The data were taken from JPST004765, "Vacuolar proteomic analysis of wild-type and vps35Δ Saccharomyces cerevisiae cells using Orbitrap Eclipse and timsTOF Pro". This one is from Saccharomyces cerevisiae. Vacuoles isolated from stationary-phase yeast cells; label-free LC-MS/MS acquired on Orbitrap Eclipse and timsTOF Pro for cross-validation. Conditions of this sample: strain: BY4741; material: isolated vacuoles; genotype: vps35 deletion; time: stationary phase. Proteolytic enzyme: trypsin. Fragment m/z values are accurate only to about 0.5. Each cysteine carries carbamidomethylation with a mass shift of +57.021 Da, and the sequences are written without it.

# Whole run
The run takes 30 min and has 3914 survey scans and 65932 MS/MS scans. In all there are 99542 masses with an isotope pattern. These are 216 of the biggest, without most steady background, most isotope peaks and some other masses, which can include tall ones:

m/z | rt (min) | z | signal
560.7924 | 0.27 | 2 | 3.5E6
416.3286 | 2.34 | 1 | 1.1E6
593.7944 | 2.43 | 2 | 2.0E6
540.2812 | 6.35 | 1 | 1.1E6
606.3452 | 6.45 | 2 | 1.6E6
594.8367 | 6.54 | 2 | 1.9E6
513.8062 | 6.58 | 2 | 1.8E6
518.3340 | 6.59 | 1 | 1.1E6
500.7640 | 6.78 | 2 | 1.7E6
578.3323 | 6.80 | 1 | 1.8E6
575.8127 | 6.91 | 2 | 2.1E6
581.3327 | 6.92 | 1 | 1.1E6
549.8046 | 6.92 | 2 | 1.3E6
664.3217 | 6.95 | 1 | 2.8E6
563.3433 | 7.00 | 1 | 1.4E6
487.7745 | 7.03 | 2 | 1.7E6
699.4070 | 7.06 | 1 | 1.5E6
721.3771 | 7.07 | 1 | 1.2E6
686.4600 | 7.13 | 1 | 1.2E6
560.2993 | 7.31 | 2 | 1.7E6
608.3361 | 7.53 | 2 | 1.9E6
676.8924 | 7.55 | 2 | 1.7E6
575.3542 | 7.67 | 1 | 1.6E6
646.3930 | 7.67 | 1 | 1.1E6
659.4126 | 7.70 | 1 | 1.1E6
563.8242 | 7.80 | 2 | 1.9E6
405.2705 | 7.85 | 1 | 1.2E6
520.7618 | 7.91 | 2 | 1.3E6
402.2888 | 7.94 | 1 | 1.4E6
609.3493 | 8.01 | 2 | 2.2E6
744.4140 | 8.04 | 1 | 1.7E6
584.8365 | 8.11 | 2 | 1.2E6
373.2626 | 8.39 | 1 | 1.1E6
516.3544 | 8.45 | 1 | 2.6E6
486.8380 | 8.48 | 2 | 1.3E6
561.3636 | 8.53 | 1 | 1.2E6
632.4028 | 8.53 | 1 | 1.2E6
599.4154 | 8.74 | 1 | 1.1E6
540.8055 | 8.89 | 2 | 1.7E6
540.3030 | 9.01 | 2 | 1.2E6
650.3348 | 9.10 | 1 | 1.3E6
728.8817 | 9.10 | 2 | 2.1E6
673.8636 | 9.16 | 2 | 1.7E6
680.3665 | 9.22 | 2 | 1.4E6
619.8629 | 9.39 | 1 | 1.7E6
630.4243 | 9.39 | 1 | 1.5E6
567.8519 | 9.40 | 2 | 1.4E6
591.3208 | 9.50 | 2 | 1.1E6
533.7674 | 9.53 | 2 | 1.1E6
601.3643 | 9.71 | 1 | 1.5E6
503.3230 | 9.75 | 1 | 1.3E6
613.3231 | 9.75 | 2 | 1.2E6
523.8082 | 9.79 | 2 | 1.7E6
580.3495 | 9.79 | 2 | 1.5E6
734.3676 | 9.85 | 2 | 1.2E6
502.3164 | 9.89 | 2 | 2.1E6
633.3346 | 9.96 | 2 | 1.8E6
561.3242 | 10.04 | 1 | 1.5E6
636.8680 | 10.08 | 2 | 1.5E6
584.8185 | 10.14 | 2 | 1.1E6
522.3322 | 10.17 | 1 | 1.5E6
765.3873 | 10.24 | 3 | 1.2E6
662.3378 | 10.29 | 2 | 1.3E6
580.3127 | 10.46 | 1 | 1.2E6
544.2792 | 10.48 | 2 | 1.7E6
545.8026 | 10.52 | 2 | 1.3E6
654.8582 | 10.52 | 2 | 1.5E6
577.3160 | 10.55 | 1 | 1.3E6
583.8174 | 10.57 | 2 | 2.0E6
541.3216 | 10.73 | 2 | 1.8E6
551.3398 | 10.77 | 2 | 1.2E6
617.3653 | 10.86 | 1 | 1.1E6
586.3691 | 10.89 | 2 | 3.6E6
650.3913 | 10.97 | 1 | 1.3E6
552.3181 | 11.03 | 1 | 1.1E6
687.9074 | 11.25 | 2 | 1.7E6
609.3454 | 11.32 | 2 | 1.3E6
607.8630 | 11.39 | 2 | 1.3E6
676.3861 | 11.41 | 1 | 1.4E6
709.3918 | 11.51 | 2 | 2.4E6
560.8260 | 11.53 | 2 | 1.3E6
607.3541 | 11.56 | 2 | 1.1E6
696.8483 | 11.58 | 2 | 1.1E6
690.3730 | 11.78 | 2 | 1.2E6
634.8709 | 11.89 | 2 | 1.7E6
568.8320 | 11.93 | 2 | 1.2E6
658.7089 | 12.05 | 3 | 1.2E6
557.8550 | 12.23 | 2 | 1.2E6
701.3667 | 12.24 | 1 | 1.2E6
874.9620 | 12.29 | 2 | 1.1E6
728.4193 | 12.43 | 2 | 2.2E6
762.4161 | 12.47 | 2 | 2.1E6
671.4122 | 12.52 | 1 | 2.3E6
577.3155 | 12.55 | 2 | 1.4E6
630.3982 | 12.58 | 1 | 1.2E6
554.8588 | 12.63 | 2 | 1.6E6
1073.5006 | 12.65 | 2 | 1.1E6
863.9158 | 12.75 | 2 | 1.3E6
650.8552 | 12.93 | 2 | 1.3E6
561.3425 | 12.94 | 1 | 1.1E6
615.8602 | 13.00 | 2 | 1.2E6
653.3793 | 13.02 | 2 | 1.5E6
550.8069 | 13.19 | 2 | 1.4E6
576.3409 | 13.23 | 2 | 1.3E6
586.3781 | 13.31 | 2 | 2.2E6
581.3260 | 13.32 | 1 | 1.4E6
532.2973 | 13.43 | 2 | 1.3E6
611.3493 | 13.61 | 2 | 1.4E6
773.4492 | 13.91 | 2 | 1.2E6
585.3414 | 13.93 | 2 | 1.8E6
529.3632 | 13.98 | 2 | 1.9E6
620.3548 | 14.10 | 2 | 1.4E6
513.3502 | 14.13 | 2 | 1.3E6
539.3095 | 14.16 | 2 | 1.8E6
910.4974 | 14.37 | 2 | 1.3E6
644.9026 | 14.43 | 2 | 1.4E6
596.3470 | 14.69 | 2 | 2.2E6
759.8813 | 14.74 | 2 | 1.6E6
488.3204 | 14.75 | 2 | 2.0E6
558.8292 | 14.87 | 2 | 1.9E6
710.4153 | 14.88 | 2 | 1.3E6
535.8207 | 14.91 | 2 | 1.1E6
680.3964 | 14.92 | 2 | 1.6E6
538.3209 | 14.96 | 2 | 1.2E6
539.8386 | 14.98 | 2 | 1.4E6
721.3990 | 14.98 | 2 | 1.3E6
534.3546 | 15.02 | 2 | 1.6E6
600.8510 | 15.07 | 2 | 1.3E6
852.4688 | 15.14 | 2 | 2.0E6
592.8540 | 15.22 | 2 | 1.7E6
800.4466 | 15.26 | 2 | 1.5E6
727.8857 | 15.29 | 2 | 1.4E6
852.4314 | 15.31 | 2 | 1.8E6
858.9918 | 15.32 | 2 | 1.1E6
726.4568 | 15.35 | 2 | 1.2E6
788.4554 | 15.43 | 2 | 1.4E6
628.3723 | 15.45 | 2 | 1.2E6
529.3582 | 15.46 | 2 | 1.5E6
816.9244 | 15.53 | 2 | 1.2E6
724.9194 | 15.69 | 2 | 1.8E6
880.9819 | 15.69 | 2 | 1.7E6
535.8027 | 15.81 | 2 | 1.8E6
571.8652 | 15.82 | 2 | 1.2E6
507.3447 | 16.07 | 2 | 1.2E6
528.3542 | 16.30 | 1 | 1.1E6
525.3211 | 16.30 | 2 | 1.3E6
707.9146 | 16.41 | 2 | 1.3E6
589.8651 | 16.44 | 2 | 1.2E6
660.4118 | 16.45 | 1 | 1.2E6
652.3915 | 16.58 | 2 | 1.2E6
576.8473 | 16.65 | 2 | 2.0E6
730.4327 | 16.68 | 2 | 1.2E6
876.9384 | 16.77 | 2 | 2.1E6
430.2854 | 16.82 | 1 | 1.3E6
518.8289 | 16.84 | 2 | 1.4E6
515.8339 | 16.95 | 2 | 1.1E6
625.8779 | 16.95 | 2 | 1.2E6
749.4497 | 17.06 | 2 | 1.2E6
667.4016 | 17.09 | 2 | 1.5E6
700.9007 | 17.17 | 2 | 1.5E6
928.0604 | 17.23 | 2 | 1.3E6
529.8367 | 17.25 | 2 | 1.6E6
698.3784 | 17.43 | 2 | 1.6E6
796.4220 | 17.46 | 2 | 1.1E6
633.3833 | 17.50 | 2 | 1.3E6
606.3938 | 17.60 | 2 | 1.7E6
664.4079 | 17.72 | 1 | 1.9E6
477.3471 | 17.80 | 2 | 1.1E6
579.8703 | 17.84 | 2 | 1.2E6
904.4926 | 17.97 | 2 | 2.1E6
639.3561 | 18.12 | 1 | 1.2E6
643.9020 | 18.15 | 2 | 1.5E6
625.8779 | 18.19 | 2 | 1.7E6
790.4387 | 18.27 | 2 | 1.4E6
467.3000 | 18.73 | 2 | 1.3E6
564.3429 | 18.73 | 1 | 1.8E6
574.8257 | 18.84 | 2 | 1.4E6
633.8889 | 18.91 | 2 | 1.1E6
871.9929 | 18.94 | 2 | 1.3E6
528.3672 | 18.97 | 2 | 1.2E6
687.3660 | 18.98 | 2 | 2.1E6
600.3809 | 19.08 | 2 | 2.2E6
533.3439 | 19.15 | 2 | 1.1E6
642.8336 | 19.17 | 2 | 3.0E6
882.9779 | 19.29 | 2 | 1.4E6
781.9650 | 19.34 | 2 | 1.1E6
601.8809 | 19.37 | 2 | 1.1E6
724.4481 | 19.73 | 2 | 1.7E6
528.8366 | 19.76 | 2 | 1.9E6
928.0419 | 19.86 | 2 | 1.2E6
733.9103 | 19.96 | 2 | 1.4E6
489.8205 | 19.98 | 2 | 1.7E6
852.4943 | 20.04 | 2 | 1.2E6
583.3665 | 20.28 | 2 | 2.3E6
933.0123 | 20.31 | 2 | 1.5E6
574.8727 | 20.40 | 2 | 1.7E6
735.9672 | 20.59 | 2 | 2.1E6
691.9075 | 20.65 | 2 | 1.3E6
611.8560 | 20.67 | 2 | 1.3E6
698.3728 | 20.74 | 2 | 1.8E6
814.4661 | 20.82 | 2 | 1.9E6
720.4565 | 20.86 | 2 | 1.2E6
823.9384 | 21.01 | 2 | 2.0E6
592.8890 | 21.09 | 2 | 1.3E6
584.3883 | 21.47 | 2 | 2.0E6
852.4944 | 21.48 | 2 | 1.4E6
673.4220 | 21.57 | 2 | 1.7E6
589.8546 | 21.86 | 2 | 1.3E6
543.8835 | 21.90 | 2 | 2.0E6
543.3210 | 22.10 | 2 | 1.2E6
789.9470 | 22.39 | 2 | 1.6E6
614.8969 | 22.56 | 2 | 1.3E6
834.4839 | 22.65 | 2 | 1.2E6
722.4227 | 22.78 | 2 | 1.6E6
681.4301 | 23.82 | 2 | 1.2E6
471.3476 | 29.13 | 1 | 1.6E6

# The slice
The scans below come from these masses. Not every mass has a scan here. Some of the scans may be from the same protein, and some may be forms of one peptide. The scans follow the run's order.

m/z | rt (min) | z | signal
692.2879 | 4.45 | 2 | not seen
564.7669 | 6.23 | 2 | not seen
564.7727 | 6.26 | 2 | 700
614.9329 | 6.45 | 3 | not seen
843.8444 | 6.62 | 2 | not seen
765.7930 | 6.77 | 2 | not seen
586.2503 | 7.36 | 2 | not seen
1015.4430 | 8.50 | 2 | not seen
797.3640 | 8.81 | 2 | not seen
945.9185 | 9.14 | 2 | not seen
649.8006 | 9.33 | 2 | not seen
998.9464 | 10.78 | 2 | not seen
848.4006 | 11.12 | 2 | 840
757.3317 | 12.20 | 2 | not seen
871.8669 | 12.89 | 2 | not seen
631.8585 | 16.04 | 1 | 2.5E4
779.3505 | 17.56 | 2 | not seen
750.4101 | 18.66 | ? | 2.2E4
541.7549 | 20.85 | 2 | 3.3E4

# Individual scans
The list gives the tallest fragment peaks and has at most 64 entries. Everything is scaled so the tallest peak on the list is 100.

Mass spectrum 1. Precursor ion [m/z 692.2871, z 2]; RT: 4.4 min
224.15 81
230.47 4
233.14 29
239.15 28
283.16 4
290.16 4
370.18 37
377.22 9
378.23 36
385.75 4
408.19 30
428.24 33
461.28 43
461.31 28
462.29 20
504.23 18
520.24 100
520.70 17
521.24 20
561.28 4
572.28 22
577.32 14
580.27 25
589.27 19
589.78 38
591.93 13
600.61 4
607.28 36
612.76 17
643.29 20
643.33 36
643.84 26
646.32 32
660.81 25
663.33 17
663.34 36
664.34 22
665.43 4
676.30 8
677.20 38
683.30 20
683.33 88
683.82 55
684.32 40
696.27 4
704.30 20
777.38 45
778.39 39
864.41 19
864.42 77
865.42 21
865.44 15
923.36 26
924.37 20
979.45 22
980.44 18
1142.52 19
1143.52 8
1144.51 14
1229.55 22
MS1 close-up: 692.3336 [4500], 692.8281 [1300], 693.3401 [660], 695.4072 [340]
Ranking:
1. PGSYDSNSDSAQR, probability 90%
Annotated peaks: y4 = 461.28; y6 = 663.34; y7 = 777.38; y8 = 864.42; y9 = 979.45; y10 = 1142.52; y11 = 1229.55; y12^2 = 643.84; b5 = 520.24; b6 = 607.28; b9 = 923.36; y6-NH3 = 646.32; b3-H2O = 224.15; b6-H2O = 589.27; b7-NH3 = 704.30; a4 = 377.22; precursor-H2O^2 = 683.33; y8 isotope = 865.42; y10 isotope = 1143.52

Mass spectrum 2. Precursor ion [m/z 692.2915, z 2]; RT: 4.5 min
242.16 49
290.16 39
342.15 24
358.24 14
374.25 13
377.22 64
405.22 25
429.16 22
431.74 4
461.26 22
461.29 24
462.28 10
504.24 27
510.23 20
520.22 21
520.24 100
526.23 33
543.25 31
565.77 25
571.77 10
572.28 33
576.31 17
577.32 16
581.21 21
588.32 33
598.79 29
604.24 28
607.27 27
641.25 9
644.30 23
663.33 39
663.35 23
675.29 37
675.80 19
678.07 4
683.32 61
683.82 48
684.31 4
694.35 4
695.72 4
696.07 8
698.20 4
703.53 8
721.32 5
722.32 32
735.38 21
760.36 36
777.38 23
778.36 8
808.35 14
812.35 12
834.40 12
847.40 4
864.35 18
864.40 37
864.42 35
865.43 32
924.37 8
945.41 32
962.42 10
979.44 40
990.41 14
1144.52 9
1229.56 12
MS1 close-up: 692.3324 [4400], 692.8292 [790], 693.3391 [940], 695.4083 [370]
The same precursor as scan 1 and at about the same time. Recurring here: that scan's b5, b6, y4, y6, y7, y8, y9 and y11.
Ranking:
1. PGSYDSNSDSAQR, probability 99%
Annotated peaks: y3 = 374.25; y4 = 461.29; y5 = 576.31; y6 = 663.33; y7 = 777.38; y8 = 864.40; y9 = 979.44; y10^2 = 571.77; y11 = 1229.56; b3 = 242.16; b4 = 405.22; b5 = 520.24; b6 = 607.27; b7 = 721.32; b8 = 808.35; y8-NH3 = 847.40; y9-NH3 = 962.42; a4 = 377.22; precursor-H2O^2 = 683.32; y4 isotope = 462.28; y7 isotope = 778.36

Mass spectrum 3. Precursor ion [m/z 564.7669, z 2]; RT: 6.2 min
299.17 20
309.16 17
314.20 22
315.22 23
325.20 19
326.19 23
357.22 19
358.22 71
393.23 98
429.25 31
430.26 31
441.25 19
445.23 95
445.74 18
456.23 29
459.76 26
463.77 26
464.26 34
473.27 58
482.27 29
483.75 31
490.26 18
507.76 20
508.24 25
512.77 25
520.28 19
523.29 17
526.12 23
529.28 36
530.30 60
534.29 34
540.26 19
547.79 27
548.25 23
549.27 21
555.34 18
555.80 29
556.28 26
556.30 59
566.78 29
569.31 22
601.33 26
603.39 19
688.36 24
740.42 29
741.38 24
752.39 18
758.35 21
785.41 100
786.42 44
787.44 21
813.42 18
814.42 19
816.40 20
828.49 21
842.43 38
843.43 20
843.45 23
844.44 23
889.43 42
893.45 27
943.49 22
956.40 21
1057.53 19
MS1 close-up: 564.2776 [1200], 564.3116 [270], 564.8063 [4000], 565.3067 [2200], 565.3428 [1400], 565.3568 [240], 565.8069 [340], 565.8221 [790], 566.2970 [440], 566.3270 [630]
Ranking:
1. ANTGPSATATTH, probability 99%
Annotated peaks: y3 = 358.22; y4 = 429.25; y5 = 530.30; y6 = 601.33; y7 = 688.36; y8 = 785.41; y8^2 = 393.23; y9 = 842.43; y10 = 943.49; y11 = 1057.53; y11^2 = 529.28; b5 = 441.25; b4-H2O = 326.19; precursor-H2O^2 = 555.80; y8 isotope = 786.42; y9 isotope = 843.43

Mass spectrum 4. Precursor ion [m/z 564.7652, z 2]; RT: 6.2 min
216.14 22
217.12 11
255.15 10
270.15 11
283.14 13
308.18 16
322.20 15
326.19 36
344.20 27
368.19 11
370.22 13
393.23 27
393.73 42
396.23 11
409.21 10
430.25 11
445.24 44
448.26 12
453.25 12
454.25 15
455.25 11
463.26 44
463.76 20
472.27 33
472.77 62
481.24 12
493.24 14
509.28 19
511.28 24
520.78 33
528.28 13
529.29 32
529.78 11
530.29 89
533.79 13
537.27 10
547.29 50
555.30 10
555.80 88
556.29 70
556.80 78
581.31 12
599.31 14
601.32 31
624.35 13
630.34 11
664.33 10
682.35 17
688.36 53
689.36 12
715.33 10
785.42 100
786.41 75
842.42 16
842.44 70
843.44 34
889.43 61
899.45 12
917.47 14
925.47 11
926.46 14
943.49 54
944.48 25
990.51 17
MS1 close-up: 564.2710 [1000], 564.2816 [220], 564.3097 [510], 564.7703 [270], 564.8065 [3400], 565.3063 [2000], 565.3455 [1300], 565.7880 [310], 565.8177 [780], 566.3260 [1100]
The same precursor as scan 3 and at about the same time. Shared peaks include scan 3's y5, y6, y7, y8, y8^2, y9, y10 and y11^2.
Ranking:
1. ANTGPSATATTH, probability 99%
Annotated peaks: y5 = 530.29; y6 = 601.32; y7 = 688.36; y8 = 785.42; y8^2 = 393.23; y9 = 842.44; y10 = 943.49; y10^2 = 472.27; y11^2 = 529.29; b4 = 344.20; b6 = 528.28; b7 = 599.31; y10-H2O = 925.47; b3-NH3 = 270.15; b4-H2O = 326.19; b6-NH3 = 511.28; b7-H2O = 581.31; b8-H2O = 682.35; precursor-H2O^2 = 555.80; y7 isotope = 689.36; y9 isotope = 843.44; y10 isotope = 944.48

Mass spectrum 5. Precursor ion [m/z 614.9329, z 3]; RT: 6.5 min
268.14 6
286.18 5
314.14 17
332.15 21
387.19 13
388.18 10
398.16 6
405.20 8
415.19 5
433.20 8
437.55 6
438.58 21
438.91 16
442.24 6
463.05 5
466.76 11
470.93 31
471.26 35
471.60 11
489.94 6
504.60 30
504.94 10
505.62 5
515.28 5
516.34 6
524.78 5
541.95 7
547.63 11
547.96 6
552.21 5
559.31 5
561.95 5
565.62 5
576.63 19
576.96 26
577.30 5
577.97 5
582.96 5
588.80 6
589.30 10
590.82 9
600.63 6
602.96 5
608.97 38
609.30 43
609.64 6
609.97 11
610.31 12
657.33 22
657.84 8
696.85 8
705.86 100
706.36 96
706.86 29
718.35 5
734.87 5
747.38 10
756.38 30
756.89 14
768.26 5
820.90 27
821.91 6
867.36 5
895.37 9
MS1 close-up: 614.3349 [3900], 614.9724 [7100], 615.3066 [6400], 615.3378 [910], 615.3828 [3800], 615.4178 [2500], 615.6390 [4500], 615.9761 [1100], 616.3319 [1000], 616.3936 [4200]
Ranking:
1. DSETPHEDTEADANRR, probability 99%
Annotated peaks: y4 = 516.34; y8^2 = 466.76; y10^2 = 588.80; y11^2 = 657.33; y11^3 = 438.91; y12^2 = 705.86; y12^3 = 471.26; y13^2 = 756.38; y14^2 = 820.90; y15^3 = 576.96; b3 = 332.15; b4 = 433.20; b4-H2O = 415.19; a4 = 405.20; b3-H2O or y2-NH3 = 314.14; precursor-H2O^3 = 609.30

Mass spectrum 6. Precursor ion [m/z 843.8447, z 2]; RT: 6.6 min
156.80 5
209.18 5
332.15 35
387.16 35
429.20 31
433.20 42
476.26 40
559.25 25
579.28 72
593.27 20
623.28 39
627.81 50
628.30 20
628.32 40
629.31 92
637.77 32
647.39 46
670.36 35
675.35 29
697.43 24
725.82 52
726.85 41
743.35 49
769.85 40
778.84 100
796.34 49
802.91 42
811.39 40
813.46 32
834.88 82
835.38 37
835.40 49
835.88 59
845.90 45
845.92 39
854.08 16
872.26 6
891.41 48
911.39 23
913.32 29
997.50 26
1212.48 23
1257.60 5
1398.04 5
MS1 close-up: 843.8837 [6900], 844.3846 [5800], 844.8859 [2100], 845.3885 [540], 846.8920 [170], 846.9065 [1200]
Compared with scan 5, this peptide measures about 156.10 Da lighter. Recurring here: scan 5's b3 and b4. Moved by the same mass, divided by the ion's charge: scan 5's y11^2 to 579.28 (y10^2 here), y12^2 to 627.81 (y11^2 here).
Ranking:
1. DSETPHEDTEADANR, probability 99%
Annotated peaks: y6 = 675.35; y8 = 891.41; y10^2 = 579.28; y11^2 = 627.81; b3 = 332.15; b4 = 433.20; b7 = 796.34; b8 = 911.39; b11 = 1212.48; precursor-H2O^2 = 834.88

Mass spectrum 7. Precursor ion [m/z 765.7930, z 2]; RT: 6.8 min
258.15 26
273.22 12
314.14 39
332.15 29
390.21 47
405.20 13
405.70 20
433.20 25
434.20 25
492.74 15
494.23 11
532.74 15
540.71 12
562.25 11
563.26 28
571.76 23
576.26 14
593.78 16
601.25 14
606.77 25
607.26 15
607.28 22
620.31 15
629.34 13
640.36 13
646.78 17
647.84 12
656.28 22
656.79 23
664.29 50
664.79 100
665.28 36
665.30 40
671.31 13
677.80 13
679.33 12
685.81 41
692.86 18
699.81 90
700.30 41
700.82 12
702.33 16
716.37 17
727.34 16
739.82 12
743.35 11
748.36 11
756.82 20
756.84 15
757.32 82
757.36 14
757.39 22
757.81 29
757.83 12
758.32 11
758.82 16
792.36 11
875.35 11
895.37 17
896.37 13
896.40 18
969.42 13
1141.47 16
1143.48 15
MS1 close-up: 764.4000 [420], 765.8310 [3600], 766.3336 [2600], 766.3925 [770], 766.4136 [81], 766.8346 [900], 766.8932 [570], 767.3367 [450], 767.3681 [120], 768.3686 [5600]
Compared with scan 5, this peptide measures about 312.21 Da lighter. The peaks in common include that scan's b3 and b4. Shifted by that mass, divided by the ion's charge: that scan's y14^2 to 664.79 (y12^2 here).
Ranking:
1. DSETPHEDTEADAN, probability 99%
Annotated peaks: y4 = 390.21; y6 = 620.31; y12^2 = 664.79; b3 = 332.15; b4 = 433.20; b10 = 1141.47; b12^2 = 664.29; b13^2 = 699.81; b3-H2O = 314.14; a4 = 405.20; precursor-H2O^2 = 756.82

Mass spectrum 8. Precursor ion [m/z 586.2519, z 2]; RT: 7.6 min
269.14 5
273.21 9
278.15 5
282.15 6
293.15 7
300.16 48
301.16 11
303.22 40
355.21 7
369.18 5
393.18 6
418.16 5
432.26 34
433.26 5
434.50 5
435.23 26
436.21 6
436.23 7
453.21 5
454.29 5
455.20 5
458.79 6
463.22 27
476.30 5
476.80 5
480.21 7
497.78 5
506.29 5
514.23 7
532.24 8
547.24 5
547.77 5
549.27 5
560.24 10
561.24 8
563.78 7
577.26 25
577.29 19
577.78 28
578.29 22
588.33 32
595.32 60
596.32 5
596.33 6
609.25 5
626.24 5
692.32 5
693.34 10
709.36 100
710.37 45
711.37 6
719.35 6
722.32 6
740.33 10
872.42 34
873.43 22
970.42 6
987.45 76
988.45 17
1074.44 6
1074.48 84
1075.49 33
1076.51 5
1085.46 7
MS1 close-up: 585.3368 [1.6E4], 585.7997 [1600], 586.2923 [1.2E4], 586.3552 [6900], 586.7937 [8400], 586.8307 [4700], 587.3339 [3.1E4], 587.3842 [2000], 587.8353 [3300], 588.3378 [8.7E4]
Ranking:
1. PSDYNYEQR, probability 99%
Annotated peaks: y2 = 303.22; y3 = 432.26; y4 = 595.32; y5 = 709.36; y5^2 = 355.21; y6 = 872.42; y7 = 987.45; y8 = 1074.48; b3 = 300.16; b4 = 463.22; b6 = 740.33; y5-NH3 = 692.32; y7-NH3 = 970.42; b3-H2O = 282.15; b5-NH3 = 560.24; b6-H2O = 722.32; a4 = 435.23; a5 = 549.27; y3 isotope = 433.26; y4 isotope = 596.32; y5 isotope = 710.37; y6 isotope = 873.43; y7 isotope = 988.45; y8 isotope = 1075.49

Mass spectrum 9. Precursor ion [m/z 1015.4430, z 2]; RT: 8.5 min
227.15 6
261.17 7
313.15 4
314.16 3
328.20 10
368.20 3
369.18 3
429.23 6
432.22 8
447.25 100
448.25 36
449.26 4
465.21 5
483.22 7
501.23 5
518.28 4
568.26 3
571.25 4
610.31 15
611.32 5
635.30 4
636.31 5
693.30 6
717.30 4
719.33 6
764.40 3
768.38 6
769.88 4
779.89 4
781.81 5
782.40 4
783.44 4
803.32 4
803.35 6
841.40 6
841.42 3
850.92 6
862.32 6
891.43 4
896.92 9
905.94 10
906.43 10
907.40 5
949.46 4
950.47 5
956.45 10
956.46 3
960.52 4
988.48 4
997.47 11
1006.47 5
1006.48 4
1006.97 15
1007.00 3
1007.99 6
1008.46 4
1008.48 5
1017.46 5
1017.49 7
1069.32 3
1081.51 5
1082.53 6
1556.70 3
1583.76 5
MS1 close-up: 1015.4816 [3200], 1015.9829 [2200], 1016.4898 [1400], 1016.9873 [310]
Ranking:
1. DTNTSSSQKPSEGTYPETT, probability 90%
Annotated peaks: y4 = 447.25; y5 = 610.31; y7 = 768.38; y10 = 1081.51; b4 = 432.22; b9 = 949.46; b15 = 1583.76; y4-H2O = 429.23; b3-H2O = 313.15; b5-H2O = 501.23; b8-H2O = 803.35; precursor-H2O^2 = 1006.47; y4 isotope = 448.25; y5 isotope = 611.32

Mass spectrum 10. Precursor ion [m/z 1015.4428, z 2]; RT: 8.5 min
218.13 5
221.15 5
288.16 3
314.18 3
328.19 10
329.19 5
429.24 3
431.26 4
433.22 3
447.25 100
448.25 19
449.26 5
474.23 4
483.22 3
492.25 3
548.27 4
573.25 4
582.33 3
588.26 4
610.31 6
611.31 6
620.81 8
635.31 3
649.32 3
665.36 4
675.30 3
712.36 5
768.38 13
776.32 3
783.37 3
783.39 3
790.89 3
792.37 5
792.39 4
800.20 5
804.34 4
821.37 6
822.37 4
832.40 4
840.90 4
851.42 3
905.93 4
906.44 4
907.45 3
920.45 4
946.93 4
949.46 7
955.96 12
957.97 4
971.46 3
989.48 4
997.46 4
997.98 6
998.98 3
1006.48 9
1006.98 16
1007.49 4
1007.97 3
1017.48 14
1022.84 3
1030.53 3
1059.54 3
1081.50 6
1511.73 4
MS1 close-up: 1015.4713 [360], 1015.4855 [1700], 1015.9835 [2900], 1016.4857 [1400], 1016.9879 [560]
Same precursor as scan 9 and at about the same time. Shared peaks include scan 9's b9, y4, y5, y7 and y10.
Ranking:
1. DTNTSSSQKPSEGTYPETT, probability 99%
Annotated peaks: y2 = 221.15; y4 = 447.25; y5 = 610.31; y7 = 768.38; y10 = 1081.50; y14 = 1511.73; y18^2 = 957.97; b8 = 821.37; b9 = 949.46; b18^2 = 955.96; y4-H2O = 429.24; b3-NH3 = 314.18; b6-H2O = 588.26; b7-H2O = 675.30; b8-NH3 = 804.34; a7 = 665.36; precursor-H2O^2 = 1006.48; y4 isotope = 448.25; b8 isotope = 822.37

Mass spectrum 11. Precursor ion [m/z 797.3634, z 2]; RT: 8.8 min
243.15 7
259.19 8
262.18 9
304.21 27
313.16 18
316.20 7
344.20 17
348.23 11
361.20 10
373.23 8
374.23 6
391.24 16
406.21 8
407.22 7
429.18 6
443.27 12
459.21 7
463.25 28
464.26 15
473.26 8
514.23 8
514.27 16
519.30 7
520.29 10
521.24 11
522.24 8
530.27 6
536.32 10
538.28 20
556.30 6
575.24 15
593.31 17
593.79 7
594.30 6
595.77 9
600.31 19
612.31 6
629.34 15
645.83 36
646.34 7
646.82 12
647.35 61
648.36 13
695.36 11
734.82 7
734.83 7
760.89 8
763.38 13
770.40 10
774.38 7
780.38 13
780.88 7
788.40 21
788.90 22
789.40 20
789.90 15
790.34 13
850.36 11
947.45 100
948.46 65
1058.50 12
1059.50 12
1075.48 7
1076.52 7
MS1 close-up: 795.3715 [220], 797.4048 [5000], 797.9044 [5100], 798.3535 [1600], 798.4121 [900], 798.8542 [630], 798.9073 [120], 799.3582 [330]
Ranking:
1. GFVSQQPSYHDSNK, probability 99%
Annotated peaks: y3 = 348.23; y4 = 463.25; y5 = 600.31; y6 = 763.38; y7 = 850.36; y8 = 947.45; y9 = 1075.48; y9^2 = 538.28; y11^2 = 645.83; y12^2 = 695.36; b3 = 304.21; b4 = 391.24; b5 = 519.30; b6 = 647.35; y2-H2O = 243.15; y9-NH3 = 1058.50; b4-H2O = 373.23; b6-H2O = 629.34; precursor-H2O^2 = 788.40; b6 isotope = 648.36; y8 isotope = 948.46

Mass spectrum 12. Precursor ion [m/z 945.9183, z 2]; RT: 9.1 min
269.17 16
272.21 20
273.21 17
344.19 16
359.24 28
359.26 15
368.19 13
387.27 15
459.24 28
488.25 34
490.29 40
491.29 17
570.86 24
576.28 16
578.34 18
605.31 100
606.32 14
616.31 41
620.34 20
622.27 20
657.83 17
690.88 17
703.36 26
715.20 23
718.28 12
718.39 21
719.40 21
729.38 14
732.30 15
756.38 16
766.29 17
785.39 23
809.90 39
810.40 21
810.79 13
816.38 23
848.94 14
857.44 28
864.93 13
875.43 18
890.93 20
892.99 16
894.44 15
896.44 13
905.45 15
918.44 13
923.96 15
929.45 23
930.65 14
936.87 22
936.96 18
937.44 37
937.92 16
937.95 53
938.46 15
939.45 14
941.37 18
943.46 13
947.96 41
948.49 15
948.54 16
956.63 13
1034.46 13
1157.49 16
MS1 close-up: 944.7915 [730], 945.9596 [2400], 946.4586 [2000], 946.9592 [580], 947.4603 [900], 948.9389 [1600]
Ranking:
1. GSQAGSQNTNNNIDMSPR, probability 98%
Annotated peaks: y2 = 272.21; y3 = 359.24; y4 = 490.29; y5 = 605.31; y6 = 718.39; y15^2 = 809.90; b4 = 344.19; b6 = 488.25; b7 = 616.31; y8-NH3 = 929.45; precursor-H2O^2 = 936.87; y4 isotope = 491.29; y5 isotope = 606.32; y8-NH3 isotope = 930.65

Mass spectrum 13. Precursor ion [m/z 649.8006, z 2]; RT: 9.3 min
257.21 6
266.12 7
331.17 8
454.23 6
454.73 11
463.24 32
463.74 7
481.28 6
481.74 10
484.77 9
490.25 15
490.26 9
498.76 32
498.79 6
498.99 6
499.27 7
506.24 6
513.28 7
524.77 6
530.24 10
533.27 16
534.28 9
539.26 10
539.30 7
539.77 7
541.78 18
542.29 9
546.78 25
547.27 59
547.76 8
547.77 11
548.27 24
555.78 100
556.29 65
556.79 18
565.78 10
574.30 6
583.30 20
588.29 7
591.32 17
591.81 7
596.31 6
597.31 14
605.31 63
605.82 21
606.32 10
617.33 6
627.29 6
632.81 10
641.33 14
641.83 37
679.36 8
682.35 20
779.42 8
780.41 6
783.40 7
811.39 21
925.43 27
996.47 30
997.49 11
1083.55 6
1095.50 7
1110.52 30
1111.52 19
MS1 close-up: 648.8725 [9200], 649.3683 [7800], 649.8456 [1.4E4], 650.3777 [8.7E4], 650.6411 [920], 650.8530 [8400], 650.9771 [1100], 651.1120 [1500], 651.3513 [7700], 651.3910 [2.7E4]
Ranking:
1. NTDTHLENANVA, probability 99%
Annotated peaks: y6 = 617.33; y9^2 = 484.77; y10 = 1083.55; y10^2 = 542.29; b3 = 331.17; b6 = 682.35; b7 = 811.39; b8 = 925.43; b8^2 = 463.24; b9 = 996.47; b9^2 = 498.76; b10 = 1110.52; b10^2 = 555.78; b11^2 = 605.31; a7 = 783.40; b9 isotope = 997.49; b10 isotope = 1111.52

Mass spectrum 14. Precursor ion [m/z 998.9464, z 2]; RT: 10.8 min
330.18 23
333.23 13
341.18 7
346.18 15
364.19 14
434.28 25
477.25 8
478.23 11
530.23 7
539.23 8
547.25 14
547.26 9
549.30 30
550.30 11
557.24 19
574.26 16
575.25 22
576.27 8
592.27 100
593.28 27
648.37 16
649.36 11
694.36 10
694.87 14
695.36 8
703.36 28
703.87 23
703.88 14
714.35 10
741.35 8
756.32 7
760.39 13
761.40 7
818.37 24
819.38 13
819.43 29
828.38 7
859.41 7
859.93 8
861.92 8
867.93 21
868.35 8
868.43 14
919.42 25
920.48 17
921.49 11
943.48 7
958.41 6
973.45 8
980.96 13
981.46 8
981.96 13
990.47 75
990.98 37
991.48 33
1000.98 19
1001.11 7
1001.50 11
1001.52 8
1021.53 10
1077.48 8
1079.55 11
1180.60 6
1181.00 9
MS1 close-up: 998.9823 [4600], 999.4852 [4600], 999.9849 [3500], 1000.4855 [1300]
Ranking:
1. DFTNNPETGTTGNVDTTGR, probability 99%
Annotated peaks: y3 = 333.23; y4 = 434.28; y5 = 549.30; y6 = 648.37; y8 = 819.43; y9 = 920.48; y10 = 1021.53; y14^2 = 703.36; y15^2 = 760.39; y17^2 = 867.93; b3 = 364.19; b4 = 478.23; b5 = 592.27; b7 = 818.37; b8 = 919.42; b10 = 1077.48; b3-H2O = 346.18; b5-H2O = 574.26; b5-NH3 = 575.25; b9-H2O = 958.41; y5 isotope = 550.30; b5-NH3 isotope = 576.27; b5 isotope = 593.28; y9 isotope = 921.49

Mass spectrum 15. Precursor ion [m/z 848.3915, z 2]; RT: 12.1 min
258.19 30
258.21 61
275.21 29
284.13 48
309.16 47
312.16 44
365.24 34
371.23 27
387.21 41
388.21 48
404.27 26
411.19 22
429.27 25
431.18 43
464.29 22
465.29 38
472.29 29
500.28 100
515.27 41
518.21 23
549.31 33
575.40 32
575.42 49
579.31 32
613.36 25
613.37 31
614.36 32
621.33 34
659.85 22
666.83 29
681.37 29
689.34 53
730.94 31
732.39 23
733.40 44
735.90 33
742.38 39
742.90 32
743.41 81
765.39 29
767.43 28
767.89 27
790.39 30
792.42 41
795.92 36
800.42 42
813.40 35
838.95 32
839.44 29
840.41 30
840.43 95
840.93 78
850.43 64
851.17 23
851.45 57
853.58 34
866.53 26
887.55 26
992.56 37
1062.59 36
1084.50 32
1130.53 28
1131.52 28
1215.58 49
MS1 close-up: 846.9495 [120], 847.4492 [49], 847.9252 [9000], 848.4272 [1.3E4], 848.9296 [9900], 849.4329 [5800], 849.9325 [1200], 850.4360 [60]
Ranking:
1. RDDILESADDYQQK, probability 70%
Annotated peaks: y2 = 275.21; y5 = 681.37; b3 = 387.21; b4 = 500.28; b5 = 613.37; b6 = 742.38; b10 = 1130.53; a4 = 472.29; precursor-H2O^2 = 839.44

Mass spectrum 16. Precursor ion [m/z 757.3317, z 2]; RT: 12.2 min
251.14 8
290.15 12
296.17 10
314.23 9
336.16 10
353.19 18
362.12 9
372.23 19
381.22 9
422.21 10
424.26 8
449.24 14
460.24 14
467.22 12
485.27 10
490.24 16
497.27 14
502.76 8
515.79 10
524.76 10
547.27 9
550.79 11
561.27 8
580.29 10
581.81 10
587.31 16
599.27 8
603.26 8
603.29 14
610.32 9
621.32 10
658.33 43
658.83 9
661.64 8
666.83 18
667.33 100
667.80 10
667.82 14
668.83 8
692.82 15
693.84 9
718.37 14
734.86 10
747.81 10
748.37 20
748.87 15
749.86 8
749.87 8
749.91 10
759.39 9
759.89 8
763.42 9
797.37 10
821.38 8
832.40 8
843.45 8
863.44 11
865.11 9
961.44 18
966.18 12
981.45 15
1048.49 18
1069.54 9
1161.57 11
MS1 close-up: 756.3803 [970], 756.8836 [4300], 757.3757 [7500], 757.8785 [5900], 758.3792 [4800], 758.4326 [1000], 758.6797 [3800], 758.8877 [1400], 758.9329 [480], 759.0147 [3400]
Ranking:
1. AGMETARDESLGNY, probability 99%
Annotated peaks: y2 = 296.17; y3 = 353.19; y7 = 797.37; b5 = 490.24; b6 = 561.27; b8 = 832.40; b9 = 961.44; b10 = 1048.49; b11 = 1161.57; y3-NH3 = 336.16; y4-NH3 = 449.24; precursor-H2O^2 = 748.37

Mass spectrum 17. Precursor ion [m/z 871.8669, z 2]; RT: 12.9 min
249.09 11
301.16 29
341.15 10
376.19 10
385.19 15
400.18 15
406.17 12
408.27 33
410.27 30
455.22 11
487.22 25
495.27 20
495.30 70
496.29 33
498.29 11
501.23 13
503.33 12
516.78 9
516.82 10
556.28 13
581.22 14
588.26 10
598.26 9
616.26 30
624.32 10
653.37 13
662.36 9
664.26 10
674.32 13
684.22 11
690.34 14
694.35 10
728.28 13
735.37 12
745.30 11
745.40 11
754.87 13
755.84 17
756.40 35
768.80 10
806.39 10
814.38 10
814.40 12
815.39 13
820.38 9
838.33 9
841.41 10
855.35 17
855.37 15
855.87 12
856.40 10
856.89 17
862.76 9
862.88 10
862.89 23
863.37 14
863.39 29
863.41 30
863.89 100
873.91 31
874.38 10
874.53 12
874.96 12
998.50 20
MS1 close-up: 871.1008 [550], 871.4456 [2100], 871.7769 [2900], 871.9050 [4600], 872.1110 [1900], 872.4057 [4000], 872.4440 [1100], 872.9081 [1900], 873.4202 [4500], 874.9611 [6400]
Ranking:
1. DGQGEEEQNNFSFGGK, probability 99%
Annotated peaks: y4 = 408.27; y5 = 495.30; y7 = 756.40; y9 = 998.50; y15^2 = 814.40; b3 = 301.16; b5 = 487.22; b6 = 616.26; b7 = 745.30; y6-H2O = 624.32; b4-NH3 = 341.15; b6-H2O = 598.26; b7-NH3 = 728.28; b8-H2O = 855.35; a6 = 588.26; precursor-H2O^2 = 862.89

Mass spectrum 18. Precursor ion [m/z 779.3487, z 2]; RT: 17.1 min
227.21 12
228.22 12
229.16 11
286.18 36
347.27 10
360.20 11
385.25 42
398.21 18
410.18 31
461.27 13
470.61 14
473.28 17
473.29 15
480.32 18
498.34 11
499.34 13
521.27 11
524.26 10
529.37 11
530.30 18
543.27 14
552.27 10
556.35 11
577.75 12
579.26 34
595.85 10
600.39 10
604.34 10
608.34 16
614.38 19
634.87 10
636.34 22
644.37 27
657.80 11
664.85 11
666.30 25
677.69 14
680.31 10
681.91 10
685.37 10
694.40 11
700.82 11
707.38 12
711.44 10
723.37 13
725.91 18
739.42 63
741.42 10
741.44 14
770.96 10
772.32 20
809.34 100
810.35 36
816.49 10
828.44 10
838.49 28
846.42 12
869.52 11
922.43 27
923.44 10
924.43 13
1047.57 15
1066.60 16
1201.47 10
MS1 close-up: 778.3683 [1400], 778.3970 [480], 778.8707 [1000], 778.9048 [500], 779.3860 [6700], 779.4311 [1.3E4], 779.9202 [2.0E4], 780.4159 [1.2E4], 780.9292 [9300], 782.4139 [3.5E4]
Ranking:
1. IIMDYIETECDR, probability 99%
Annotated peaks: y4 = 579.26; y5 = 680.31; y6 = 809.34; y7 = 922.43; y8^2 = 543.27; y10^2 = 666.30; b2 = 227.21; b4 = 473.28; b5 = 636.34; a5 = 608.34; y6 isotope = 810.35; y7 isotope = 923.44

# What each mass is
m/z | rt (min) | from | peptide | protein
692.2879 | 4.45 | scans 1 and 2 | PGSYDSNSDSAQR | HBT1
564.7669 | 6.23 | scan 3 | ANTGPSATATTH | HBT1
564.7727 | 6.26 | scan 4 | ANTGPSATATTH | HBT1
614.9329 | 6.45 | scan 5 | DSETPHEDTEADANRR | HBT1
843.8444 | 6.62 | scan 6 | DSETPHEDTEADANR | HBT1
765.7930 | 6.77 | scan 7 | DSETPHEDTEADAN | HBT1
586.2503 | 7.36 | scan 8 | PSDYNYEQR | HBT1
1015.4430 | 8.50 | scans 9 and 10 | DTNTSSSQKPSEGTYPETT | HBT1
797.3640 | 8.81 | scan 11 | GFVSQQPSYHDSNK | HBT1
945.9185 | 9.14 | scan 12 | GSQAGSQNTNNNIDMSPR | HBT1
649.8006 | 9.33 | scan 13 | NTDTHLENANVA | HBT1
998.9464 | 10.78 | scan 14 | DFTNNPETGTTGNVDTTGR | HBT1
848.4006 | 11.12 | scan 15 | RDDILESADDYQQK (uncertain) | HBT1, if the peptide is right
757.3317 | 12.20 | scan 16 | AGMETARDESLGNY | HBT1
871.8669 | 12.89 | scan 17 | DGQGEEEQNNFSFGGK | HBT1
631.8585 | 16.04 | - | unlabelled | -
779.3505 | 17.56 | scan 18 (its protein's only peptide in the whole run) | IIMDYIETECDR | GCR1 (rests on one peptide)
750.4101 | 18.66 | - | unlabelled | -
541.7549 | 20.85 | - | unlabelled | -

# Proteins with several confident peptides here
- Scans 1, 2, 3, 4, 5, 6, 7, 8, 9, 10, 11, 12, 13, 14, 16 and 17: 13 peptides of Protein HBT1 (HBT1, Q07653). These scans cover residues 10-38, 82-97, 228-239, 420-433, 546-563, 638-646, 679-692, 741-759, 777-788 and 922-940 of its 1046 residues. Scan 15 may belong here too.